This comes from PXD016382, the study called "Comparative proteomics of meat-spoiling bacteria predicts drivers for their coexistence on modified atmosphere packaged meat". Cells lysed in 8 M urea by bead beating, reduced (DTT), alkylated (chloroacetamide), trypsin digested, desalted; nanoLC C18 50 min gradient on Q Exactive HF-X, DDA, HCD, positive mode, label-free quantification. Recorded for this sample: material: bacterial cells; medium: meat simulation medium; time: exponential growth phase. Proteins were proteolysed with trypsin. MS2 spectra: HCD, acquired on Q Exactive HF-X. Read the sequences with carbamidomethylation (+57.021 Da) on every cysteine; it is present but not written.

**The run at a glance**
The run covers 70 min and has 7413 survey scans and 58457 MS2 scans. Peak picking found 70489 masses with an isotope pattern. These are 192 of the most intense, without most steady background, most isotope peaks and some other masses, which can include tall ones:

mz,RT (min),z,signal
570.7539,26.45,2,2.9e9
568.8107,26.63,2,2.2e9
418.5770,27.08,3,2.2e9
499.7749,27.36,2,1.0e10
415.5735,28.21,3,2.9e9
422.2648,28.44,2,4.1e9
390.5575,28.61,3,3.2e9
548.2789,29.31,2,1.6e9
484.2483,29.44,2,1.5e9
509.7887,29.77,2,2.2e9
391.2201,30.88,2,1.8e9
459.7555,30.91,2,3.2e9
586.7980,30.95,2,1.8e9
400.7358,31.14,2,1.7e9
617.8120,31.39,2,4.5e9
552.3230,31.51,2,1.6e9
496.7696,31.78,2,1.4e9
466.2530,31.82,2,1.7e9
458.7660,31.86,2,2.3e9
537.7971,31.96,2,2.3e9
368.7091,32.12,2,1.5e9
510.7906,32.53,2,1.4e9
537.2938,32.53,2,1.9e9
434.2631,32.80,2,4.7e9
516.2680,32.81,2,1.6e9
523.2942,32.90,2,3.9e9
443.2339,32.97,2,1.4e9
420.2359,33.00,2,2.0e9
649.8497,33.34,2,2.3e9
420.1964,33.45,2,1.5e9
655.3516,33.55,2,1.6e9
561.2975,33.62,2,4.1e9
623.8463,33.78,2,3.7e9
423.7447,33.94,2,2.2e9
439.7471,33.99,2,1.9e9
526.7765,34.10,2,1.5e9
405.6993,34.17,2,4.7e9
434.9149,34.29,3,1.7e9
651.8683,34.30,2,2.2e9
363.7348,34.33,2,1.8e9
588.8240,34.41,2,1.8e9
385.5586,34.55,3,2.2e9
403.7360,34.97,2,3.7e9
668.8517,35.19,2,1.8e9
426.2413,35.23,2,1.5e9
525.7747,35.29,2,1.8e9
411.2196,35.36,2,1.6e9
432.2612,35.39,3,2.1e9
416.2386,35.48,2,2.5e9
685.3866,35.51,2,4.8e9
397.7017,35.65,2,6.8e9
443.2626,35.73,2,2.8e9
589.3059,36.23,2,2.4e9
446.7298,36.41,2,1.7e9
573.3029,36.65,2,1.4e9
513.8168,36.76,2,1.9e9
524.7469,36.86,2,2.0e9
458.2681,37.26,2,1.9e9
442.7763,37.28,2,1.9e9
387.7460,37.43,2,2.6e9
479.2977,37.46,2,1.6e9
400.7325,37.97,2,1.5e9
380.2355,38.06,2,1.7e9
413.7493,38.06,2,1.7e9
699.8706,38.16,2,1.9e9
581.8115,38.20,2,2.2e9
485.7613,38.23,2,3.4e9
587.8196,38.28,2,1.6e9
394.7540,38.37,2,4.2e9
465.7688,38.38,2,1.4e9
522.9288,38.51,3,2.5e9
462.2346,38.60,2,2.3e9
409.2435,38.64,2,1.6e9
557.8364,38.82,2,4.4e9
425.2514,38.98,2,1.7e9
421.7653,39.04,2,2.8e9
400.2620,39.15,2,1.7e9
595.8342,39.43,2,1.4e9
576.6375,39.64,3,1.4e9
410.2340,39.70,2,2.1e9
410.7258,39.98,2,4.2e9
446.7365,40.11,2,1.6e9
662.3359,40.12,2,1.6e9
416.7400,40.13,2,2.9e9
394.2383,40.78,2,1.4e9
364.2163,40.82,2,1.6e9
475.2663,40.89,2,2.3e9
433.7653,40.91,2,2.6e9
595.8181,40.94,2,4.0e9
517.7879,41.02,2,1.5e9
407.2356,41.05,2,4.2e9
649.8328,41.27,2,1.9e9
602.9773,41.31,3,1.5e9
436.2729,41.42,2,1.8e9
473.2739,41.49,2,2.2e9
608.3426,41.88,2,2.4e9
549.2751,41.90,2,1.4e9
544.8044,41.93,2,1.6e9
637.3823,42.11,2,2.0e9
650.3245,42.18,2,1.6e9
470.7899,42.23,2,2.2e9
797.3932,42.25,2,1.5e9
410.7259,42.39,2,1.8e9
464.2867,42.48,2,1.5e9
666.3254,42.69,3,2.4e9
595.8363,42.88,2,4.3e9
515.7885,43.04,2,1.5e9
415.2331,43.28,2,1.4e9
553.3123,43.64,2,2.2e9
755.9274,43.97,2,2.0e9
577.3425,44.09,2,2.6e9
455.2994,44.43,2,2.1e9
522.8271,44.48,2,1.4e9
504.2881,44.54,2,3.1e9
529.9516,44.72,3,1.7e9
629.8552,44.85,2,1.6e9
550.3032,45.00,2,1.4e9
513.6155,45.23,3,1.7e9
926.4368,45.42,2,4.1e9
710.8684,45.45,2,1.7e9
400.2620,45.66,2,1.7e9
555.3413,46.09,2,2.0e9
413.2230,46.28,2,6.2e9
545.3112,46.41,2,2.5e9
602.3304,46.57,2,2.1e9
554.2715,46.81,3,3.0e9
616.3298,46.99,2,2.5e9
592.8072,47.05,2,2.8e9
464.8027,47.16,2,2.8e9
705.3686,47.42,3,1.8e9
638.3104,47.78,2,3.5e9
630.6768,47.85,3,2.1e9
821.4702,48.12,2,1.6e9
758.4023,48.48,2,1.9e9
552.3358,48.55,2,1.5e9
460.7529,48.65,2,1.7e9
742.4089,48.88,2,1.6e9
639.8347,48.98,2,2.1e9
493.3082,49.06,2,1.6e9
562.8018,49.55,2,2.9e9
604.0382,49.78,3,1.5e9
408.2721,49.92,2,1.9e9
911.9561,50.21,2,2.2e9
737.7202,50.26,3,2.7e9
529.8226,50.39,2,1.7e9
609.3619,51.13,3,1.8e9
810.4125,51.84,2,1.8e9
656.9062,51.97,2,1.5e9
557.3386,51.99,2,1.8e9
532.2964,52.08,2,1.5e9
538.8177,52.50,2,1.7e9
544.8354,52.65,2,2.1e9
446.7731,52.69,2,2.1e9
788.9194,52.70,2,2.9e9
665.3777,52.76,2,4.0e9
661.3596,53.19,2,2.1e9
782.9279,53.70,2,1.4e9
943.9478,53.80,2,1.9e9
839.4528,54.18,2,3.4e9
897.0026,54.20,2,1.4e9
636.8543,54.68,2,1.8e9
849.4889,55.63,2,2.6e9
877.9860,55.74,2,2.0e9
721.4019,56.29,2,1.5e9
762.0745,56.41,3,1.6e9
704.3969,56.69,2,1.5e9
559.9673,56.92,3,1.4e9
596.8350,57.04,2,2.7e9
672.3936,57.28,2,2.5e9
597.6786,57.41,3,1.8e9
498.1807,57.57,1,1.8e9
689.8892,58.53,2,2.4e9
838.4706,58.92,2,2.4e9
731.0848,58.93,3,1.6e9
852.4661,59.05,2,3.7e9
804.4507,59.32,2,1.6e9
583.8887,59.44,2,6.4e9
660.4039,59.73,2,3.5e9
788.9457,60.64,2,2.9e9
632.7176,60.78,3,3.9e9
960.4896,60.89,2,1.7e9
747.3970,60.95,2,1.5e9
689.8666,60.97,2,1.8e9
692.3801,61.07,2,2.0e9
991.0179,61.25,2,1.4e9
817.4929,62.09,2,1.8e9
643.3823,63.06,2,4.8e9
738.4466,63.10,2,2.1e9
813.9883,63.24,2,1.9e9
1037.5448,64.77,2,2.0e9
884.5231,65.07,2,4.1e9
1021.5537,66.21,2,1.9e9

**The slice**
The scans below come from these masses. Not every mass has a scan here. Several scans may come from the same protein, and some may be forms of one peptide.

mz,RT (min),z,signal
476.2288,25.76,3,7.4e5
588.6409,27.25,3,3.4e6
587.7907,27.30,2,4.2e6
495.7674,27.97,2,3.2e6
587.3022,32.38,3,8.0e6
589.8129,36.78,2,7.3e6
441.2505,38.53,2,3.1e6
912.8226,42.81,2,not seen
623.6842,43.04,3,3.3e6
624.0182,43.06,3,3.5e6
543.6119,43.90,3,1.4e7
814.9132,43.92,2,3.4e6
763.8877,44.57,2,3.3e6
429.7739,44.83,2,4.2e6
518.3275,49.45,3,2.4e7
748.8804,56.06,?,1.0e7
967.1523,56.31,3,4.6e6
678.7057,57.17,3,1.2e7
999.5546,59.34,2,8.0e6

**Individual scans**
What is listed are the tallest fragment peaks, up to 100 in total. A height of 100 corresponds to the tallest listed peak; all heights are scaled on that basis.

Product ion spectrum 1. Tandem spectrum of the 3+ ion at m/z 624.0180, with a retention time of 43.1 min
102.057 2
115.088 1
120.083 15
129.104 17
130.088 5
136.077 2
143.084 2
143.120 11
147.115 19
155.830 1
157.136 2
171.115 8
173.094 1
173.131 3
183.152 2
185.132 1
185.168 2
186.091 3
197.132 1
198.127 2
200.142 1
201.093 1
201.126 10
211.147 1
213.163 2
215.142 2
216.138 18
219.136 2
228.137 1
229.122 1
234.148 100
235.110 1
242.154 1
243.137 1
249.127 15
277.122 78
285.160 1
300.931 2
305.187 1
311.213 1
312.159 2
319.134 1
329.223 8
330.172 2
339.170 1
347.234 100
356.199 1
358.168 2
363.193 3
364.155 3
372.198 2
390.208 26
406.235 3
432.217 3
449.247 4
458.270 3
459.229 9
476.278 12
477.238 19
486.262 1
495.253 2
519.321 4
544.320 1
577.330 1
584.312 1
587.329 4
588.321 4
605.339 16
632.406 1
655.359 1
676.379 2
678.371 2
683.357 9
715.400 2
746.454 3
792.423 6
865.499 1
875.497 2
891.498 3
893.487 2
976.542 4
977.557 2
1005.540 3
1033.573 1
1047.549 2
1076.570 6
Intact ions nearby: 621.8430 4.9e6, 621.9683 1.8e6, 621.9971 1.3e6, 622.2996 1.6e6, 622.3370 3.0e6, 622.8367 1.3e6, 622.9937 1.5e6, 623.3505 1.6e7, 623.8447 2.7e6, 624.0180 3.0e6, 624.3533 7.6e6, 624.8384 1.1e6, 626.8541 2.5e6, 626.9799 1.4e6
Fragment ions:
147.115: y1
129.104: y1-H2O
201.126: y2-NH3
683.357: b7
130.088: y1-NH3
976.542: y9
519.321: y5
746.454: y7
406.235: y4
875.497: y8
102.057: imm E
305.187: y3
201.093: b2
173.094: a2
632.406: y6
655.359: a7
200.142: y2-H2O
Ranking:
1) AETRPGAPITENIITSAK selected as M+1 - good, 90%
Protein: Gram-positive cocci surface proteins LPxTG domain-containing protein (CNY62_05655, A0A291BXI3)

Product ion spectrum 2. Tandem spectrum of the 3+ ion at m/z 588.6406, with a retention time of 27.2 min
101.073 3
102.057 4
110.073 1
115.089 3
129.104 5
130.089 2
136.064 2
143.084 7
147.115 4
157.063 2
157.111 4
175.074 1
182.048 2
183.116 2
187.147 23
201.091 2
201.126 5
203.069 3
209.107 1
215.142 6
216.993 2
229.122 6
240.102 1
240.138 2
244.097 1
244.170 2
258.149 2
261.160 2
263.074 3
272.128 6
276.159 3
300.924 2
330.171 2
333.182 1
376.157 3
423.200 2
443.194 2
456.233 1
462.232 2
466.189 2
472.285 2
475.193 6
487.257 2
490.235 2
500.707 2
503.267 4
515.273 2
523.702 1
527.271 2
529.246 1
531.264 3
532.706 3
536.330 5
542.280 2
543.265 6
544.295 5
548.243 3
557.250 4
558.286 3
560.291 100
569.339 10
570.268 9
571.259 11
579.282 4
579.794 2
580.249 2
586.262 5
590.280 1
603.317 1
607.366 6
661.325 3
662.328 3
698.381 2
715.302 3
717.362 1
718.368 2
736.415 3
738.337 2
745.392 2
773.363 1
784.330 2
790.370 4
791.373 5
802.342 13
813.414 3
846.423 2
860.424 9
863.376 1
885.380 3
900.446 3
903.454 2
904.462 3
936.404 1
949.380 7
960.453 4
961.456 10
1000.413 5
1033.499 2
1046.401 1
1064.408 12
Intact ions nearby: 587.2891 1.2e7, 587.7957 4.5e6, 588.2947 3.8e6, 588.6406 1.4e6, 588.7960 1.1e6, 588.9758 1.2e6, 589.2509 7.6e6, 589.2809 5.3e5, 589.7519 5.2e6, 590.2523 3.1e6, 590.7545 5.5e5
Fragment ions:
543.265: y10-H2O²⁺
791.373: y7 isotope
129.104: y1-H2O
102.057: imm E
147.115: y1
790.370: y7
579.282: y11-NH3²⁺
904.462: y8 isotope
662.328: y6 isotope
276.159: y2
661.325: y6
101.073: imm Q
258.149: y2-H2O
130.089: y1-NH3
903.454: y8
Ranking:
1) MKAEKAAEIEAQADEK selected as M+2 - good, 85%
Protein: Uncharacterized protein (CNY62_00695, A0A1D2LUL0)

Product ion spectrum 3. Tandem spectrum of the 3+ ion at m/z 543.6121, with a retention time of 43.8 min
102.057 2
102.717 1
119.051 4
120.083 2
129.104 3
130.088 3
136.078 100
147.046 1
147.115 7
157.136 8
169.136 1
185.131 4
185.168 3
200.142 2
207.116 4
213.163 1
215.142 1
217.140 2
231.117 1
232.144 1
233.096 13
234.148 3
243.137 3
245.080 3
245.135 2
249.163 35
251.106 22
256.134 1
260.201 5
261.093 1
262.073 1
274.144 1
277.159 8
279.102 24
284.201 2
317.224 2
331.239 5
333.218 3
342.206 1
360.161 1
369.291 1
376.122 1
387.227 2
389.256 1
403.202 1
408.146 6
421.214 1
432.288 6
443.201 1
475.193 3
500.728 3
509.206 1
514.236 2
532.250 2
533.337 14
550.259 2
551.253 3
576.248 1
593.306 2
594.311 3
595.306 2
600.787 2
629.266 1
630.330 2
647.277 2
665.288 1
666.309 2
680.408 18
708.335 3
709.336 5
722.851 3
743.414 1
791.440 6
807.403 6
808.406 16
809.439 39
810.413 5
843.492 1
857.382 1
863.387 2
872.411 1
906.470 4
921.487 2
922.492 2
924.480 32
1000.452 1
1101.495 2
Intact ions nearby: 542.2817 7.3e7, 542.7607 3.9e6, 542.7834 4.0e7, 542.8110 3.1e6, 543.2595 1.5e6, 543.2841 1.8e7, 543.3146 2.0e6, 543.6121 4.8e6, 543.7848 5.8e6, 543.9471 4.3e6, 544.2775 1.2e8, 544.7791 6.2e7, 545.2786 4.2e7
Fragment ions:
157.136: a2
185.131: b2
722.851: y12²⁺
551.253: y9²⁺
500.728: y8²⁺
666.309: y11²⁺
863.387: y7
600.787: y10²⁺
1101.495: y9
102.057: imm E
1000.452: y8
389.256: y3
Ranking:
1) AILMVTHDDEDLTR - good, 90%
Protein: Zn(II) transporter (ATP-binding protein) (znuC, A0A2X0PVK5)
Probable co-eluting peptide: YDEFTTALK (2+, m/z 544.28): y1 147.115, y2 260.201, b2 279.102, y3 331.239, b3 408.146, y4 432.288, y5 533.337, y6 680.408, y8 924.480

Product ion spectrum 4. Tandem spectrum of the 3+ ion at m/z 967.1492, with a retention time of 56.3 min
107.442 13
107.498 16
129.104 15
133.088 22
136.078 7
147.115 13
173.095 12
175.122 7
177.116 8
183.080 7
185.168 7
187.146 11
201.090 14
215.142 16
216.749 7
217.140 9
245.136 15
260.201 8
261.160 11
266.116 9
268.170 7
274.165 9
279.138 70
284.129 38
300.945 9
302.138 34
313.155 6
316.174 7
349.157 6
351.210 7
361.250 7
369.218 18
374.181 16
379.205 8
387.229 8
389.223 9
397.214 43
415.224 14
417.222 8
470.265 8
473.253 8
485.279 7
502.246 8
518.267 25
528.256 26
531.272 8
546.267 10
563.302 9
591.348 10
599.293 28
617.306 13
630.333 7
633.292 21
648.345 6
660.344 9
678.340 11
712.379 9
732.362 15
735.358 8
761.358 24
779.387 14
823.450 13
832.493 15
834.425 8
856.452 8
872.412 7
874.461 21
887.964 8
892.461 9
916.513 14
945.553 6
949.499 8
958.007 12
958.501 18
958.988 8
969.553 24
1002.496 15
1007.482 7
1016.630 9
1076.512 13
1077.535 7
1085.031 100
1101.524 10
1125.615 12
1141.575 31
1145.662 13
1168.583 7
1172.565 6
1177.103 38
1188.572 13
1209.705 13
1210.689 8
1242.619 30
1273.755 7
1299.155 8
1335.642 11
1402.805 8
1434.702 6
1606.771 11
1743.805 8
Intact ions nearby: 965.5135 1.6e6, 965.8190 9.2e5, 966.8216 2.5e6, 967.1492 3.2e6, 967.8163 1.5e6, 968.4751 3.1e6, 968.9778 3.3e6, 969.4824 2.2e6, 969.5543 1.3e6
Fragment ions:
1085.031: y20²⁺
397.214: b4-H2O
284.129: b3-H2O
1177.103: y22²⁺
302.138: b3
1141.575: y21²⁺
1242.619: y23²⁺
599.293: b6-H2O
528.256: b5-H2O
518.267: y4
633.292: y5
369.218: ALPS internal
215.142: TL internal
732.362: y6
1002.496: y9
129.104: y1-H2O
245.136: LM internal
201.090: b2
415.224: b4
617.306: b6
1076.512: y20-NH3²⁺
1188.572: y11
147.115: y1
173.095: a2
187.146: TL-CO internal
1606.771: y15
261.160: y2
1335.642: y12
546.267: b5
217.140: LM-CO internal
712.379: b7-H2O
389.223: y3
563.302: PSQLH internal
387.229: a4
1299.155: y24²⁺
417.222: ATLM internal
1743.805: y16
316.174: LMA internal
183.080: b2-H2O
1168.583: y22-NH3²⁺
872.412: y16²⁺
1434.702: y13
313.155: PSQ internal
Ranking:
1) EATLMALPSQLHGDVFGEGNVVDEQNK selected as M+1 - firm, 99%
Protein: Gram-positive cocci surface proteins LPxTG domain-containing protein (CNY62_05655, A0A291BXI3)

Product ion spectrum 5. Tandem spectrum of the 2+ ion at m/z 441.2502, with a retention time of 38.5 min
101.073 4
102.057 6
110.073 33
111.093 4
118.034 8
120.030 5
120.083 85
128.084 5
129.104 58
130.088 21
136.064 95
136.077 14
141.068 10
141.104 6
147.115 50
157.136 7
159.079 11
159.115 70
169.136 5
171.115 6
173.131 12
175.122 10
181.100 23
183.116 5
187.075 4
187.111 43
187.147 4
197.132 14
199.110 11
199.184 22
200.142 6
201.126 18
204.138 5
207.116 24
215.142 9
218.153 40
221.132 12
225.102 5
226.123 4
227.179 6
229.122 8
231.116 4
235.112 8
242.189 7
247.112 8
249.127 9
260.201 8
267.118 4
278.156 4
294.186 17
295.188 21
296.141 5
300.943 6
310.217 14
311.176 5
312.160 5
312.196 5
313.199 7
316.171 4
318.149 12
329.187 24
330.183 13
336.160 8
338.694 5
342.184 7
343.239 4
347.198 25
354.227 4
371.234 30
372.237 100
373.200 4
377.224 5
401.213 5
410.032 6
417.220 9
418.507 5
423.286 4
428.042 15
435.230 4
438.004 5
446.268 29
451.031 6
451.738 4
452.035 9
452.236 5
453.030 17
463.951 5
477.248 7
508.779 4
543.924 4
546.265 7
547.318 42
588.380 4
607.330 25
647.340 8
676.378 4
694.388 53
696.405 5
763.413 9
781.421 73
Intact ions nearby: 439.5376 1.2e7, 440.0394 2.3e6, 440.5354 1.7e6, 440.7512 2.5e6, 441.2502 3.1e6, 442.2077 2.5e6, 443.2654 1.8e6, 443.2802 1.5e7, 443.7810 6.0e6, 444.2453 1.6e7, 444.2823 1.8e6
Fragment ions:
120.083: imm F
781.421: y7
159.115: a2
129.104: y1-H2O
694.388: y6
147.115: y1
187.111: b2
547.318: y5
218.153: y2
446.268: y4
347.198: y3
329.187: y3-H2O
130.088: y1-NH3
201.126: y2-NH3
318.149: SFT-H2O internal
763.413: y7-H2O
417.220: b4-H2O
336.160: SFT internal
200.142: y2-H2O
102.057: imm E
338.694: y6-H2O²⁺
676.378: y6-H2O
316.171: b3-H2O
435.230: b4
Ranking:
1) VSFTVEAK selected as M+1 - firm, 99%
Protein: Gram-positive cocci surface proteins LPxTG domain-containing protein (CNY62_05655, A0A291BXI3)

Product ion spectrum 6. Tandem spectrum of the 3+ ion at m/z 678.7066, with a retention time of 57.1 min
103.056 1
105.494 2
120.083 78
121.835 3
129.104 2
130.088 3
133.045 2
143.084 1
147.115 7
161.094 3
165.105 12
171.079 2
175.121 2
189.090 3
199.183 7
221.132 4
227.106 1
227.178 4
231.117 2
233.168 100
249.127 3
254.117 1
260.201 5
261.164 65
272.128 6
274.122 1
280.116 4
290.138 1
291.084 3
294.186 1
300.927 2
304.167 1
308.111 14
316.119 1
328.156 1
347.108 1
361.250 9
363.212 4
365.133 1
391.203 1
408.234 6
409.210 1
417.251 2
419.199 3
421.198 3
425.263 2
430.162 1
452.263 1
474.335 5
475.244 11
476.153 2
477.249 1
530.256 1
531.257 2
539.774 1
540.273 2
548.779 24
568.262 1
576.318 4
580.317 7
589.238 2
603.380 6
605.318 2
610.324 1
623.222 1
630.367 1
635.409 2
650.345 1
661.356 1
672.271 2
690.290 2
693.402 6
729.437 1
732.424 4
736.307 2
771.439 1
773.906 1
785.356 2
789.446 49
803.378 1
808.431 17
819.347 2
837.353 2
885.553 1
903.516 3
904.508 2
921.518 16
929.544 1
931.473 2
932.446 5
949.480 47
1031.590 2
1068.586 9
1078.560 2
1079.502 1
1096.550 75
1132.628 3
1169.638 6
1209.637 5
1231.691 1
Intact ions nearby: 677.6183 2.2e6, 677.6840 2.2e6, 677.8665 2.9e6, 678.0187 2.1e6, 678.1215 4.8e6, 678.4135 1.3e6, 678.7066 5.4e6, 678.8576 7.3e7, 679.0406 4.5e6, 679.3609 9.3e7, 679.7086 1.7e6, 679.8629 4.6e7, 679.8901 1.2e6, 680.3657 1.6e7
Fragment ions:
120.083: imm F
789.446: y6-NH3
147.115: y1
199.183: a2
227.178: b2
130.088: y1-NH3
1132.628: y10
903.516: y7
129.104: y1-H2O
1031.590: y9
773.906: y14²⁺
294.186: y2
1231.691: y11
452.263: y7²⁺
Ranking:
1) ILFNDEAVTGAPYHLVFK - tentative, 40%
Protein: Gram-positive cocci surface proteins LPxTG domain-containing protein (CNY62_05655, A0A291BXI3), if the peptide is right
Probable co-eluting peptide: TSTFLDIYIER (2+, m/z 679.36): y1 175.121, b2 189.090, b3 290.138, y2 304.167, y3 417.251, y4 580.317, y5 693.402, y6 808.431, y7 921.518, y8 1068.586, y9 1169.638

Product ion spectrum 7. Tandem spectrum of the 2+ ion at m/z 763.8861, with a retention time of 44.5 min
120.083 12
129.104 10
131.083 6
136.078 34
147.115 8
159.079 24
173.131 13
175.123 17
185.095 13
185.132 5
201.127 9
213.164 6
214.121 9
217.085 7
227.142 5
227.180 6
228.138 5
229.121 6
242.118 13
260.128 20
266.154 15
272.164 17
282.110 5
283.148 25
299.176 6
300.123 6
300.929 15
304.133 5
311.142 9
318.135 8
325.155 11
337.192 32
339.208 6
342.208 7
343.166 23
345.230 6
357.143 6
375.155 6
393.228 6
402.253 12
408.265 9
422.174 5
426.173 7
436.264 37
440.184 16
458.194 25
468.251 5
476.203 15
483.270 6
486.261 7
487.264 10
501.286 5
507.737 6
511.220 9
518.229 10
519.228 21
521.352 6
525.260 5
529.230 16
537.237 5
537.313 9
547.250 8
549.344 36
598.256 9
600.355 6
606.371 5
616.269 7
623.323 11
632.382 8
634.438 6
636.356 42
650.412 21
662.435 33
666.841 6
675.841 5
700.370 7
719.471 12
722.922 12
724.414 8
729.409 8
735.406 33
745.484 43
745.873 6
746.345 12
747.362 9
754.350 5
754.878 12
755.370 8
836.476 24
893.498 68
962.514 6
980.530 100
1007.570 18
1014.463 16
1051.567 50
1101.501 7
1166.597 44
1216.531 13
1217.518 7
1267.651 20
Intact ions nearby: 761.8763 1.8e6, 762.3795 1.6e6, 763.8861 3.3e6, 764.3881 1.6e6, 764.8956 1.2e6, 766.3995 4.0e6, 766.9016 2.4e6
Fragment ions:
980.530: y10
893.498: y9
1051.567: y11
1166.597: y12
636.356: y6
458.194: b5-H2O
159.079: b2
836.476: y8
343.166: b4-H2O
260.128: b3
1267.651: y13
175.123: y1
529.230: b6-H2O
476.203: b5
242.118: b3-H2O
173.131: TV-CO internal
402.253: y4
754.878: p-H2O²⁺
120.083: imm F
201.127: TV internal
755.370: p-NH3²⁺
318.135: TTD internal
547.250: b6
217.085: TD internal
616.269: b7-H2O
300.123: TTD-H2O internal
375.155: GTTD internal
131.083: a2
345.230: y3
962.514: y10-H2O
228.138: GGL internal
675.841: y14-H2O²⁺
Ranking:
1) TGTTDASGTVSFGGLR - firm, 99%
Protein: Gram-positive cocci surface proteins LPxTG domain-containing protein (CNY62_05655, A0A291BXI3)

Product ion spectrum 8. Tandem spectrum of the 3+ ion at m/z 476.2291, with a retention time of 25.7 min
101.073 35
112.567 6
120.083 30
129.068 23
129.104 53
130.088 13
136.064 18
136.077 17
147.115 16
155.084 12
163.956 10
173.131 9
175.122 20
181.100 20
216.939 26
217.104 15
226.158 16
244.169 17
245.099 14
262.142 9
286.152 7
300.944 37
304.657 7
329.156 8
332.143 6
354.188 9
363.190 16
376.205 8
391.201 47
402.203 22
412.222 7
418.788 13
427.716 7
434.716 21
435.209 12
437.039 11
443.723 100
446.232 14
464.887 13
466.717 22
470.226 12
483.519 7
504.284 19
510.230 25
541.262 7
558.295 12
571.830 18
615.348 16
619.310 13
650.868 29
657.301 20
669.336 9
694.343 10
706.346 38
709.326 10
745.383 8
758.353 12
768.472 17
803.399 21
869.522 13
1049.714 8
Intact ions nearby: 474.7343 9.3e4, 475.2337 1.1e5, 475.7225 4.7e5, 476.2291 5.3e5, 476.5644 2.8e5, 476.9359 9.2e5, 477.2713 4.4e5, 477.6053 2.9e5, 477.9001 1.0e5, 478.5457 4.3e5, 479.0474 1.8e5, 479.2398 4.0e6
Fragment ions:
129.104: y1-H2O
101.073: imm Q
120.083: imm F
510.230: y4
657.301: y5
363.190: y3
147.115: y1
226.158: b2
446.232: y4-CH4SO
130.088: y1-NH3
470.226: p-H2O³⁺
758.353: y6
262.142: y2
669.336: b6
329.156: y5²⁺
541.262: b5
412.222: b4
Ranking:
1) KPGEEQTFM(+15.99)TDK - firm, 99%
Protein: Uncharacterized protein (CNY62_00695, A0A1D2LUL0)

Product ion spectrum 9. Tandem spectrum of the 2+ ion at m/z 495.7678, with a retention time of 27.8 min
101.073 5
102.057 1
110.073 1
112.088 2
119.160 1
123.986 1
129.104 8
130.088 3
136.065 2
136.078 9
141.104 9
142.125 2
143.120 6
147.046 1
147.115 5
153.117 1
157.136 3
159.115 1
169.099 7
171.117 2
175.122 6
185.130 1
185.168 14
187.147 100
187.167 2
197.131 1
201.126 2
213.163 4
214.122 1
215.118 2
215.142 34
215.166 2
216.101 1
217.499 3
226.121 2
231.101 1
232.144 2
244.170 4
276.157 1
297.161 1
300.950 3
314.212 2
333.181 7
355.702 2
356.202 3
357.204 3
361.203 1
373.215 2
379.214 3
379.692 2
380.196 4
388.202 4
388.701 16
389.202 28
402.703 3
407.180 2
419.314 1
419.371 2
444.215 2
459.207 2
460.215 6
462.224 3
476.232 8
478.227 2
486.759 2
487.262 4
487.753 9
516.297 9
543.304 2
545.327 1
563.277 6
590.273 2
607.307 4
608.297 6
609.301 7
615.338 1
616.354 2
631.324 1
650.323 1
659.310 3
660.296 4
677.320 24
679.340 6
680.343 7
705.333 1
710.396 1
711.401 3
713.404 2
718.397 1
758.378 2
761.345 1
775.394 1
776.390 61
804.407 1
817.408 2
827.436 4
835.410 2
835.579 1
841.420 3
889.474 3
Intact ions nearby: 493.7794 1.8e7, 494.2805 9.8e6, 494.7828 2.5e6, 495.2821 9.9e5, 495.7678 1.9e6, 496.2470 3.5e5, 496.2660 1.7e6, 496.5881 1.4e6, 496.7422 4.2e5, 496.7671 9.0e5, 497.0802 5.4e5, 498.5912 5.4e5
Fragment ions:
187.147: a2
776.390: y7
215.142: b2
677.320: y6
388.701: y7²⁺
185.168: LV-CO internal
129.104: y1-H2O
333.181: y3
563.277: y5
147.115: y1
213.163: LV internal
660.296: y6-NH3
659.310: y6-H2O
462.224: y4
130.088: y1-NH3
889.474: y8
758.378: y7-H2O
486.759: p-H2O²⁺
444.215: y4-H2O
379.692: y7-H2O²⁺
314.212: b3
276.157: y2
231.101: TE internal
197.131: b2-H2O
214.122: VN internal
216.101: NT internal
102.057: imm E
Ranking:
1) TLVNTEGEK - firm, 99%
Protein: Zn(II) transporter (ATP-binding protein) (znuC, A0A2X0PVK5)

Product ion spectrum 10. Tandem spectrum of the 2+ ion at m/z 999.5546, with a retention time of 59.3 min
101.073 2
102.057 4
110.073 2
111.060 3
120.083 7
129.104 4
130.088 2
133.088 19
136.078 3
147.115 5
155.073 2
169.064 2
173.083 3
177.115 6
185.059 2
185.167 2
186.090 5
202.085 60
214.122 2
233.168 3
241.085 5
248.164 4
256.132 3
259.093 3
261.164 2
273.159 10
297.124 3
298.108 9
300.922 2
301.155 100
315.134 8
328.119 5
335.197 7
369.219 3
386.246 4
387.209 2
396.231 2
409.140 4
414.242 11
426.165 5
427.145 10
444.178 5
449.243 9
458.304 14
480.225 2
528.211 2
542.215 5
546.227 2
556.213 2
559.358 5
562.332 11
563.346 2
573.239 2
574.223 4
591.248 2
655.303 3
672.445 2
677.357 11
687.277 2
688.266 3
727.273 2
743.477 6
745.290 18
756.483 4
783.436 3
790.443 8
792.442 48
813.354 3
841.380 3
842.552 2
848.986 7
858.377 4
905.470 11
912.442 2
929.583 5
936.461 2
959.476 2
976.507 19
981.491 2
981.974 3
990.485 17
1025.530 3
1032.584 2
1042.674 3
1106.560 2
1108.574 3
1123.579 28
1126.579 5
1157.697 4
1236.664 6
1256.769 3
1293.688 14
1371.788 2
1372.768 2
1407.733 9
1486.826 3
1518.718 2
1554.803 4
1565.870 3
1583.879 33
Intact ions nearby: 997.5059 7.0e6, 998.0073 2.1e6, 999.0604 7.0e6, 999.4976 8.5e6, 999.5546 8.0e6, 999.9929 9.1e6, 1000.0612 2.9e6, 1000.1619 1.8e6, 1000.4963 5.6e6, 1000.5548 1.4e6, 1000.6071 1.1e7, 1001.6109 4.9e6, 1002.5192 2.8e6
Fragment ions: no assignments
Ranking: no confident match

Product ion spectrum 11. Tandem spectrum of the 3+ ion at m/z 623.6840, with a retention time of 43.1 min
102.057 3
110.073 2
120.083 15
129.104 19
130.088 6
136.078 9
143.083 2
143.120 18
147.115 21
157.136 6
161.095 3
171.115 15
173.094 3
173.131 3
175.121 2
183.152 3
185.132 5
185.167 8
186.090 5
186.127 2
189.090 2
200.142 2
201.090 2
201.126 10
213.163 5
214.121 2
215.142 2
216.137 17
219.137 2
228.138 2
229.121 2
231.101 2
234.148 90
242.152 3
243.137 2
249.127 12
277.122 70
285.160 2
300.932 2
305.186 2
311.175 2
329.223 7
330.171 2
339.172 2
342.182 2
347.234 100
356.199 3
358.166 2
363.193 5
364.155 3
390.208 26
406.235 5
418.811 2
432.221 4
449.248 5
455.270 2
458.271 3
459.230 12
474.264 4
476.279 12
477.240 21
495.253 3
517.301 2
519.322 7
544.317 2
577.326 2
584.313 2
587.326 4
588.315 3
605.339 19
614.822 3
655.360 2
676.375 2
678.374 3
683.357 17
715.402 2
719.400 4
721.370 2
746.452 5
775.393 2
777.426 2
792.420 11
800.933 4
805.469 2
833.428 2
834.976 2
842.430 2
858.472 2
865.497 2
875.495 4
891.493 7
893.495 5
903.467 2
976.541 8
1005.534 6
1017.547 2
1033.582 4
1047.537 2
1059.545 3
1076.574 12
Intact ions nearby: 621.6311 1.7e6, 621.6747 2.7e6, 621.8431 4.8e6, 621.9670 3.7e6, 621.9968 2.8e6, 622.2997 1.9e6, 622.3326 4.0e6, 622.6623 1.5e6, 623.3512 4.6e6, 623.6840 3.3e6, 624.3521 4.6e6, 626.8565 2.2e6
Fragment ions:
147.115: y1
129.104: y1-H2O
683.357: b7
201.126: y2-NH3
976.541: y9
519.322: y5
130.088: y1-NH3
406.235: y4
893.495: b9
746.452: y7
875.495: y8
102.057: imm E
173.094: a2
200.142: y2-H2O
655.360: a7
305.186: y3
201.090: b2
865.497: a9
834.976: y16²⁺
342.182: b7²⁺
858.472: y8-NH3
Ranking:
1) AETRPGAPITENIITSAK - good, 90%
Protein: Gram-positive cocci surface proteins LPxTG domain-containing protein (CNY62_05655, A0A291BXI3)
Probable co-eluting peptide: AVANVNTTISEK (2+, m/z 623.85): b2 171.115, b3 242.152, b4 356.199, y3 363.193, b5 455.270, y4 476.279, y5 577.326, y6 678.374, y7 792.420, y8 891.493, y9 1005.534, y10 1076.574

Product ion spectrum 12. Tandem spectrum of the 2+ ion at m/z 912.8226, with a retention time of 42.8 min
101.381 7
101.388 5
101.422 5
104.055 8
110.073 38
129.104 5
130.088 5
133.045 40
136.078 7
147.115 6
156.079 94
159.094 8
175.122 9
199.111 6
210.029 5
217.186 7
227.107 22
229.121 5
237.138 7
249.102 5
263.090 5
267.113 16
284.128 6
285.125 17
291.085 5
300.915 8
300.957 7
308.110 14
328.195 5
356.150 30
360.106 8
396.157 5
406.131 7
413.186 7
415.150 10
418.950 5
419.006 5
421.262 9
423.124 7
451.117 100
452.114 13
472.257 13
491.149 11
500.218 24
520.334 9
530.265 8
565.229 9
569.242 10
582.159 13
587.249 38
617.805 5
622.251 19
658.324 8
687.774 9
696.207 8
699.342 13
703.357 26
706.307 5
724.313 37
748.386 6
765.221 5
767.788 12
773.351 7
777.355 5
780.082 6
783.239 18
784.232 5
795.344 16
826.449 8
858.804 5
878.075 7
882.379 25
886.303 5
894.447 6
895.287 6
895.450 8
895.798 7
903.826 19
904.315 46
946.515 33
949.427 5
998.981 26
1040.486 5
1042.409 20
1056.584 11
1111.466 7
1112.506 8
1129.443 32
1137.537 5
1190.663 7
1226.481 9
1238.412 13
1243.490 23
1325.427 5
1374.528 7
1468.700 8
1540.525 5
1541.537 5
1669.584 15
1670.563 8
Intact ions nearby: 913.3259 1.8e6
Fragment ions: no assignments
Ranking: unidentified

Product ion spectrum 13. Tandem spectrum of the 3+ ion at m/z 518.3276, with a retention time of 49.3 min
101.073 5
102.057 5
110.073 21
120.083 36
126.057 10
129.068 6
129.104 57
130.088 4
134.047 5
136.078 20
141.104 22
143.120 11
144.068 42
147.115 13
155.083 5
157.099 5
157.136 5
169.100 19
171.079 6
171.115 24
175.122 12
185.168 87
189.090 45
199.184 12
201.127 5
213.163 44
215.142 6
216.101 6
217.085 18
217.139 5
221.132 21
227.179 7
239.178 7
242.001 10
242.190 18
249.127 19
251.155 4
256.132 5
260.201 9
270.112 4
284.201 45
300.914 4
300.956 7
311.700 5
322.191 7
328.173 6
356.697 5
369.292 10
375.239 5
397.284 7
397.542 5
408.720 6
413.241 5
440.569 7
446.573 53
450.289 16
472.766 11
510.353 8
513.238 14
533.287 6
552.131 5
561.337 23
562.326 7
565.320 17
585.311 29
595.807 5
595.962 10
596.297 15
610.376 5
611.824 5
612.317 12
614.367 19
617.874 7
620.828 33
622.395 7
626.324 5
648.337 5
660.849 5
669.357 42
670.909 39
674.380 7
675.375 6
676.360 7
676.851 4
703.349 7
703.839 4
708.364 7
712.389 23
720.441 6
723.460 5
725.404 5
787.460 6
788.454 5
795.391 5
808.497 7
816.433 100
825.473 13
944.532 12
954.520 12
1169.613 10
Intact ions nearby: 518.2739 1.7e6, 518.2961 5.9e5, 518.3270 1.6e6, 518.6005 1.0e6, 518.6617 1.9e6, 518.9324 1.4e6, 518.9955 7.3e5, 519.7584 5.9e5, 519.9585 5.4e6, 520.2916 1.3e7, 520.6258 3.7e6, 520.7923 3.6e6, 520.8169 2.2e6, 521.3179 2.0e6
Fragment ions:
816.433: y8
185.168: a2
284.201: LGL internal
213.163: b2
670.909: y13²⁺
614.367: y12²⁺
175.122: y1
944.532: y9
472.766: y9²⁺
397.284: LGLL internal
720.441: y14²⁺
408.720: y8²⁺
216.101: ASG internal
648.337: y6
256.132: PAS internal
102.057: imm E
375.239: y3
Ranking:
1) IVLGLLKPASGEVTR - firm, 99%
Protein: Zn(II) transporter (ATP-binding protein) (znuC, A0A2X0PVK5)
Probable co-eluting peptide: DTPASQELFDKFR (3+, m/z 518.60): b2 217.085, y2 322.191, y3 450.289, y4 565.320, y5 712.389, y6 825.473, y7 954.520, y9 1169.613

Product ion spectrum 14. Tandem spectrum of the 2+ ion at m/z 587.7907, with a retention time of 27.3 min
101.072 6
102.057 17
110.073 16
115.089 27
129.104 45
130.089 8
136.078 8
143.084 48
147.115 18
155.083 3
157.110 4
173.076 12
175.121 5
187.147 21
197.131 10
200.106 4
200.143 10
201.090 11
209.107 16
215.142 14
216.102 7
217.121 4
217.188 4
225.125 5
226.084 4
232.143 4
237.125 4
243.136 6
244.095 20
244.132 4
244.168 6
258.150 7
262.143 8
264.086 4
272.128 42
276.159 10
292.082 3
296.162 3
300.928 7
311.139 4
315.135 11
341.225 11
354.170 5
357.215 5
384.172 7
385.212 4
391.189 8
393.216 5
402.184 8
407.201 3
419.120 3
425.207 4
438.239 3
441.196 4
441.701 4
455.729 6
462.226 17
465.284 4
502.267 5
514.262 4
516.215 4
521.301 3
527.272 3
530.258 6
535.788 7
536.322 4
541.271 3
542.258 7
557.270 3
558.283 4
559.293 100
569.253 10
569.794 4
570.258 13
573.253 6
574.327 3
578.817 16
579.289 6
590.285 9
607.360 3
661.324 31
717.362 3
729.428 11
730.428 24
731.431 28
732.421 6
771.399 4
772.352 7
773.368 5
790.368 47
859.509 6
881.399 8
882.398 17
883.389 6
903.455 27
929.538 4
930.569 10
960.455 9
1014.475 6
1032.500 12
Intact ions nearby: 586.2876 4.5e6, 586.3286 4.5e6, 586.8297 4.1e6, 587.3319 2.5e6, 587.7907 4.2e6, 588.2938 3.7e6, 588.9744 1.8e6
Fragment ions:
143.084: b2
790.368: y7
129.104: y1-H2O
272.128: b3
661.324: y6
903.455: y8
115.089: a2
147.115: y1
102.057: imm E
462.226: y4
882.398: b9-NH3
1032.500: y9
315.135: QAD internal
276.159: y2
590.285: y5
391.189: y3
130.089: y1-NH3
258.150: y2-H2O
772.352: y7-H2O
101.072: imm Q
244.132: a3
385.212: b4
514.262: b5
Ranking:
1) AAEIEAQADEK - firm, 99%
Protein: Uncharacterized protein (CNY62_00695, A0A1D2LUL0)

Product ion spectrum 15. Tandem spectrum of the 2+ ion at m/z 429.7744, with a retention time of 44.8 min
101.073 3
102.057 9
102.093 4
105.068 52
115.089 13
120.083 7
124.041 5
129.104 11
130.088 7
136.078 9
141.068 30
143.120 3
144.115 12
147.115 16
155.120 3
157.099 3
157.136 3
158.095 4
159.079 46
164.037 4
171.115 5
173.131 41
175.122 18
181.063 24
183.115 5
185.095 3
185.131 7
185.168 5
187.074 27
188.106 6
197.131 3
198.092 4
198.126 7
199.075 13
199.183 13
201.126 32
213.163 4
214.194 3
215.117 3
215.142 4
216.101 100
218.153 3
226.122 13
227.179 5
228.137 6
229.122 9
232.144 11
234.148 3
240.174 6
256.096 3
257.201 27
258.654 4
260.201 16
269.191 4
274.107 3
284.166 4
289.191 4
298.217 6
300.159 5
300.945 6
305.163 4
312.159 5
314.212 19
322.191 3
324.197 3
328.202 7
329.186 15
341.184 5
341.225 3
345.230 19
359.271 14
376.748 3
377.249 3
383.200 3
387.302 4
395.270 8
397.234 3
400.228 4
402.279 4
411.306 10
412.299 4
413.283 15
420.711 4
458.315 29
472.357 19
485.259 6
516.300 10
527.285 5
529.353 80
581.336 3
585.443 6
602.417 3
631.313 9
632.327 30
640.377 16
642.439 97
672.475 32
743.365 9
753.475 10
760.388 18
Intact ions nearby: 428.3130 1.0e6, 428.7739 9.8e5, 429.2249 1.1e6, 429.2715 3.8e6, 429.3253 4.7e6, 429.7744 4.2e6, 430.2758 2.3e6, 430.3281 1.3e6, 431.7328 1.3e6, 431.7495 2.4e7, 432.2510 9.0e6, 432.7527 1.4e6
Fragment ions:
159.079: a2
672.475: y6
187.074: b2
472.357: y4
260.201: y2
147.115: y1
359.271: y3
129.104: y1-H2O
102.057: imm E
130.088: y1-NH3
585.443: y5
274.107: b3
581.336: b6-H2O
256.096: b3-H2O
Ranking:
1) GESIIVIK - firm, 99%
Protein: Uncharacterized protein (CNY62_00695, A0A1D2LUL0)

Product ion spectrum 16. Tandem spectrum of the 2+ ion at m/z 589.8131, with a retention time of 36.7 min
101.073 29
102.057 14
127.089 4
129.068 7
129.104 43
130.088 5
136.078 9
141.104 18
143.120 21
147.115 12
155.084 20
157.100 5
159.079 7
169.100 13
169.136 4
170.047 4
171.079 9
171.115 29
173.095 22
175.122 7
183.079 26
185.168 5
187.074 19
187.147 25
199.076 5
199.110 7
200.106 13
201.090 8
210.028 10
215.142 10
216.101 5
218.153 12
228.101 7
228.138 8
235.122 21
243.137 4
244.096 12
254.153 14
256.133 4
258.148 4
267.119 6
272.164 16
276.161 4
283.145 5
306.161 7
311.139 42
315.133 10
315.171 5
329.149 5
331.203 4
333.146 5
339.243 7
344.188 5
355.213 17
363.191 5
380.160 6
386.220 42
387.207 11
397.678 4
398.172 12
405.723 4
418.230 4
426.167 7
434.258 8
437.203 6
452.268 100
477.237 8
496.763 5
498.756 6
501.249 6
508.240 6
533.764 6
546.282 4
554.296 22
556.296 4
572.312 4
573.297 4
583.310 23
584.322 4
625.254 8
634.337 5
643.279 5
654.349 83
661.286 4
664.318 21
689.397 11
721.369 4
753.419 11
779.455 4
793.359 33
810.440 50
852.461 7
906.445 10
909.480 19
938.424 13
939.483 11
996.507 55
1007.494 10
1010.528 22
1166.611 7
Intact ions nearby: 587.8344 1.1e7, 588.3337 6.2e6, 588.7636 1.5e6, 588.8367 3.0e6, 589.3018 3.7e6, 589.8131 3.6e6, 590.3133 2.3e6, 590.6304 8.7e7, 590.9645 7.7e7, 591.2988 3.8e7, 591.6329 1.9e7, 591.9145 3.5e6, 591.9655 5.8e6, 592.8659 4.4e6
Fragment ions:
129.104: y1-H2O
1010.528: y9
554.296: y10²⁺
909.480: y8
141.104: a2
169.100: b2
147.115: y1
689.397: y6
136.078: imm Y
477.237: y4
852.461: y7
130.088: y1-NH3
363.191: y3
496.763: y9-H2O²⁺
573.297: y5-NH3
572.312: y5-H2O
Ranking:
1) APTGYVLNTDK - good, 90%
Protein: Gram-positive cocci surface proteins LPxTG domain-containing protein (CNY62_05655, A0A291BXI3)
Probable co-eluting peptide: VATIEYDPNR (2+, m/z 589.30): b2 171.115, y1 175.122, b3 272.164, y3 386.220, y4 501.249, y5 664.318, y6 793.359, y7 906.445, y8 1007.494

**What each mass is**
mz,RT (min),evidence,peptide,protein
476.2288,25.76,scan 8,KPGEEQTFM(+15.99)TDK,Uncharacterized protein (A0A1D2LUL0)
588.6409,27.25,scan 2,MKAEKAAEIEAQADEK selected as M+2,Uncharacterized protein (A0A1D2LUL0)
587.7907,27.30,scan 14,AAEIEAQADEK,Uncharacterized protein (A0A1D2LUL0)
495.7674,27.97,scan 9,TLVNTEGEK,znuC
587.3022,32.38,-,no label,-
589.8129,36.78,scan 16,APTGYVLNTDK,Gram-positive cocci surface proteins LPxTG domain-containing protein (A0A291BXI3)
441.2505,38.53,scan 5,VSFTVEAK selected as M+1,Gram-positive cocci surface proteins LPxTG domain-containing protein (A0A291BXI3)
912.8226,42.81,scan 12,no label,-
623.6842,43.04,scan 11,AETRPGAPITENIITSAK,Gram-positive cocci surface proteins LPxTG domain-containing protein (A0A291BXI3)
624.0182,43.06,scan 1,AETRPGAPITENIITSAK selected as M+1,Gram-positive cocci surface proteins LPxTG domain-containing protein (A0A291BXI3)
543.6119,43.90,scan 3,AILMVTHDDEDLTR,znuC
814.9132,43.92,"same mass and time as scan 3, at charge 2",AILMVTHDDEDLTR,znuC
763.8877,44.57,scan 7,TGTTDASGTVSFGGLR,Gram-positive cocci surface proteins LPxTG domain-containing protein (A0A291BXI3)
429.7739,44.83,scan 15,GESIIVIK,Uncharacterized protein (A0A1D2LUL0)
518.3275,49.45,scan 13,IVLGLLKPASGEVTR,znuC
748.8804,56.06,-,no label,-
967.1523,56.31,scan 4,EATLMALPSQLHGDVFGEGNVVDEQNK selected as M+1,Gram-positive cocci surface proteins LPxTG domain-containing protein (A0A291BXI3)
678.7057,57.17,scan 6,ILFNDEAVTGAPYHLVFK (only a guess),"Gram-positive cocci surface proteins LPxTG domain-containing protein (A0A291BXI3), if the peptide is right"
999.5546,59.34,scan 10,no label,-

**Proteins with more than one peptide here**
- Scans 1, 4, 5, 7, 11 and 16: 5 peptides of Gram-positive cocci surface proteins LPxTG domain-containing protein (CNY62_05655, A0A291BXI3). These scans cover residues 102-128, 239-256, 1150-1165 and 1925-1943 of its 2998 residues. Scan 6 may belong here too.
- Scans 2, 8, 14 and 15: 4 peptides of Uncharacterized protein (CNY62_00695, A0A1D2LUL0). These scans cover residues 59-74, 127-138 and 162-169 of its 177 residues.
- Scans 3, 9 and 13: 3 peptides of Zn(II) transporter (ATP-binding protein) (znuC, A0A2X0PVK5). These scans cover residues 49-72 and 191-204 of its 236 residues.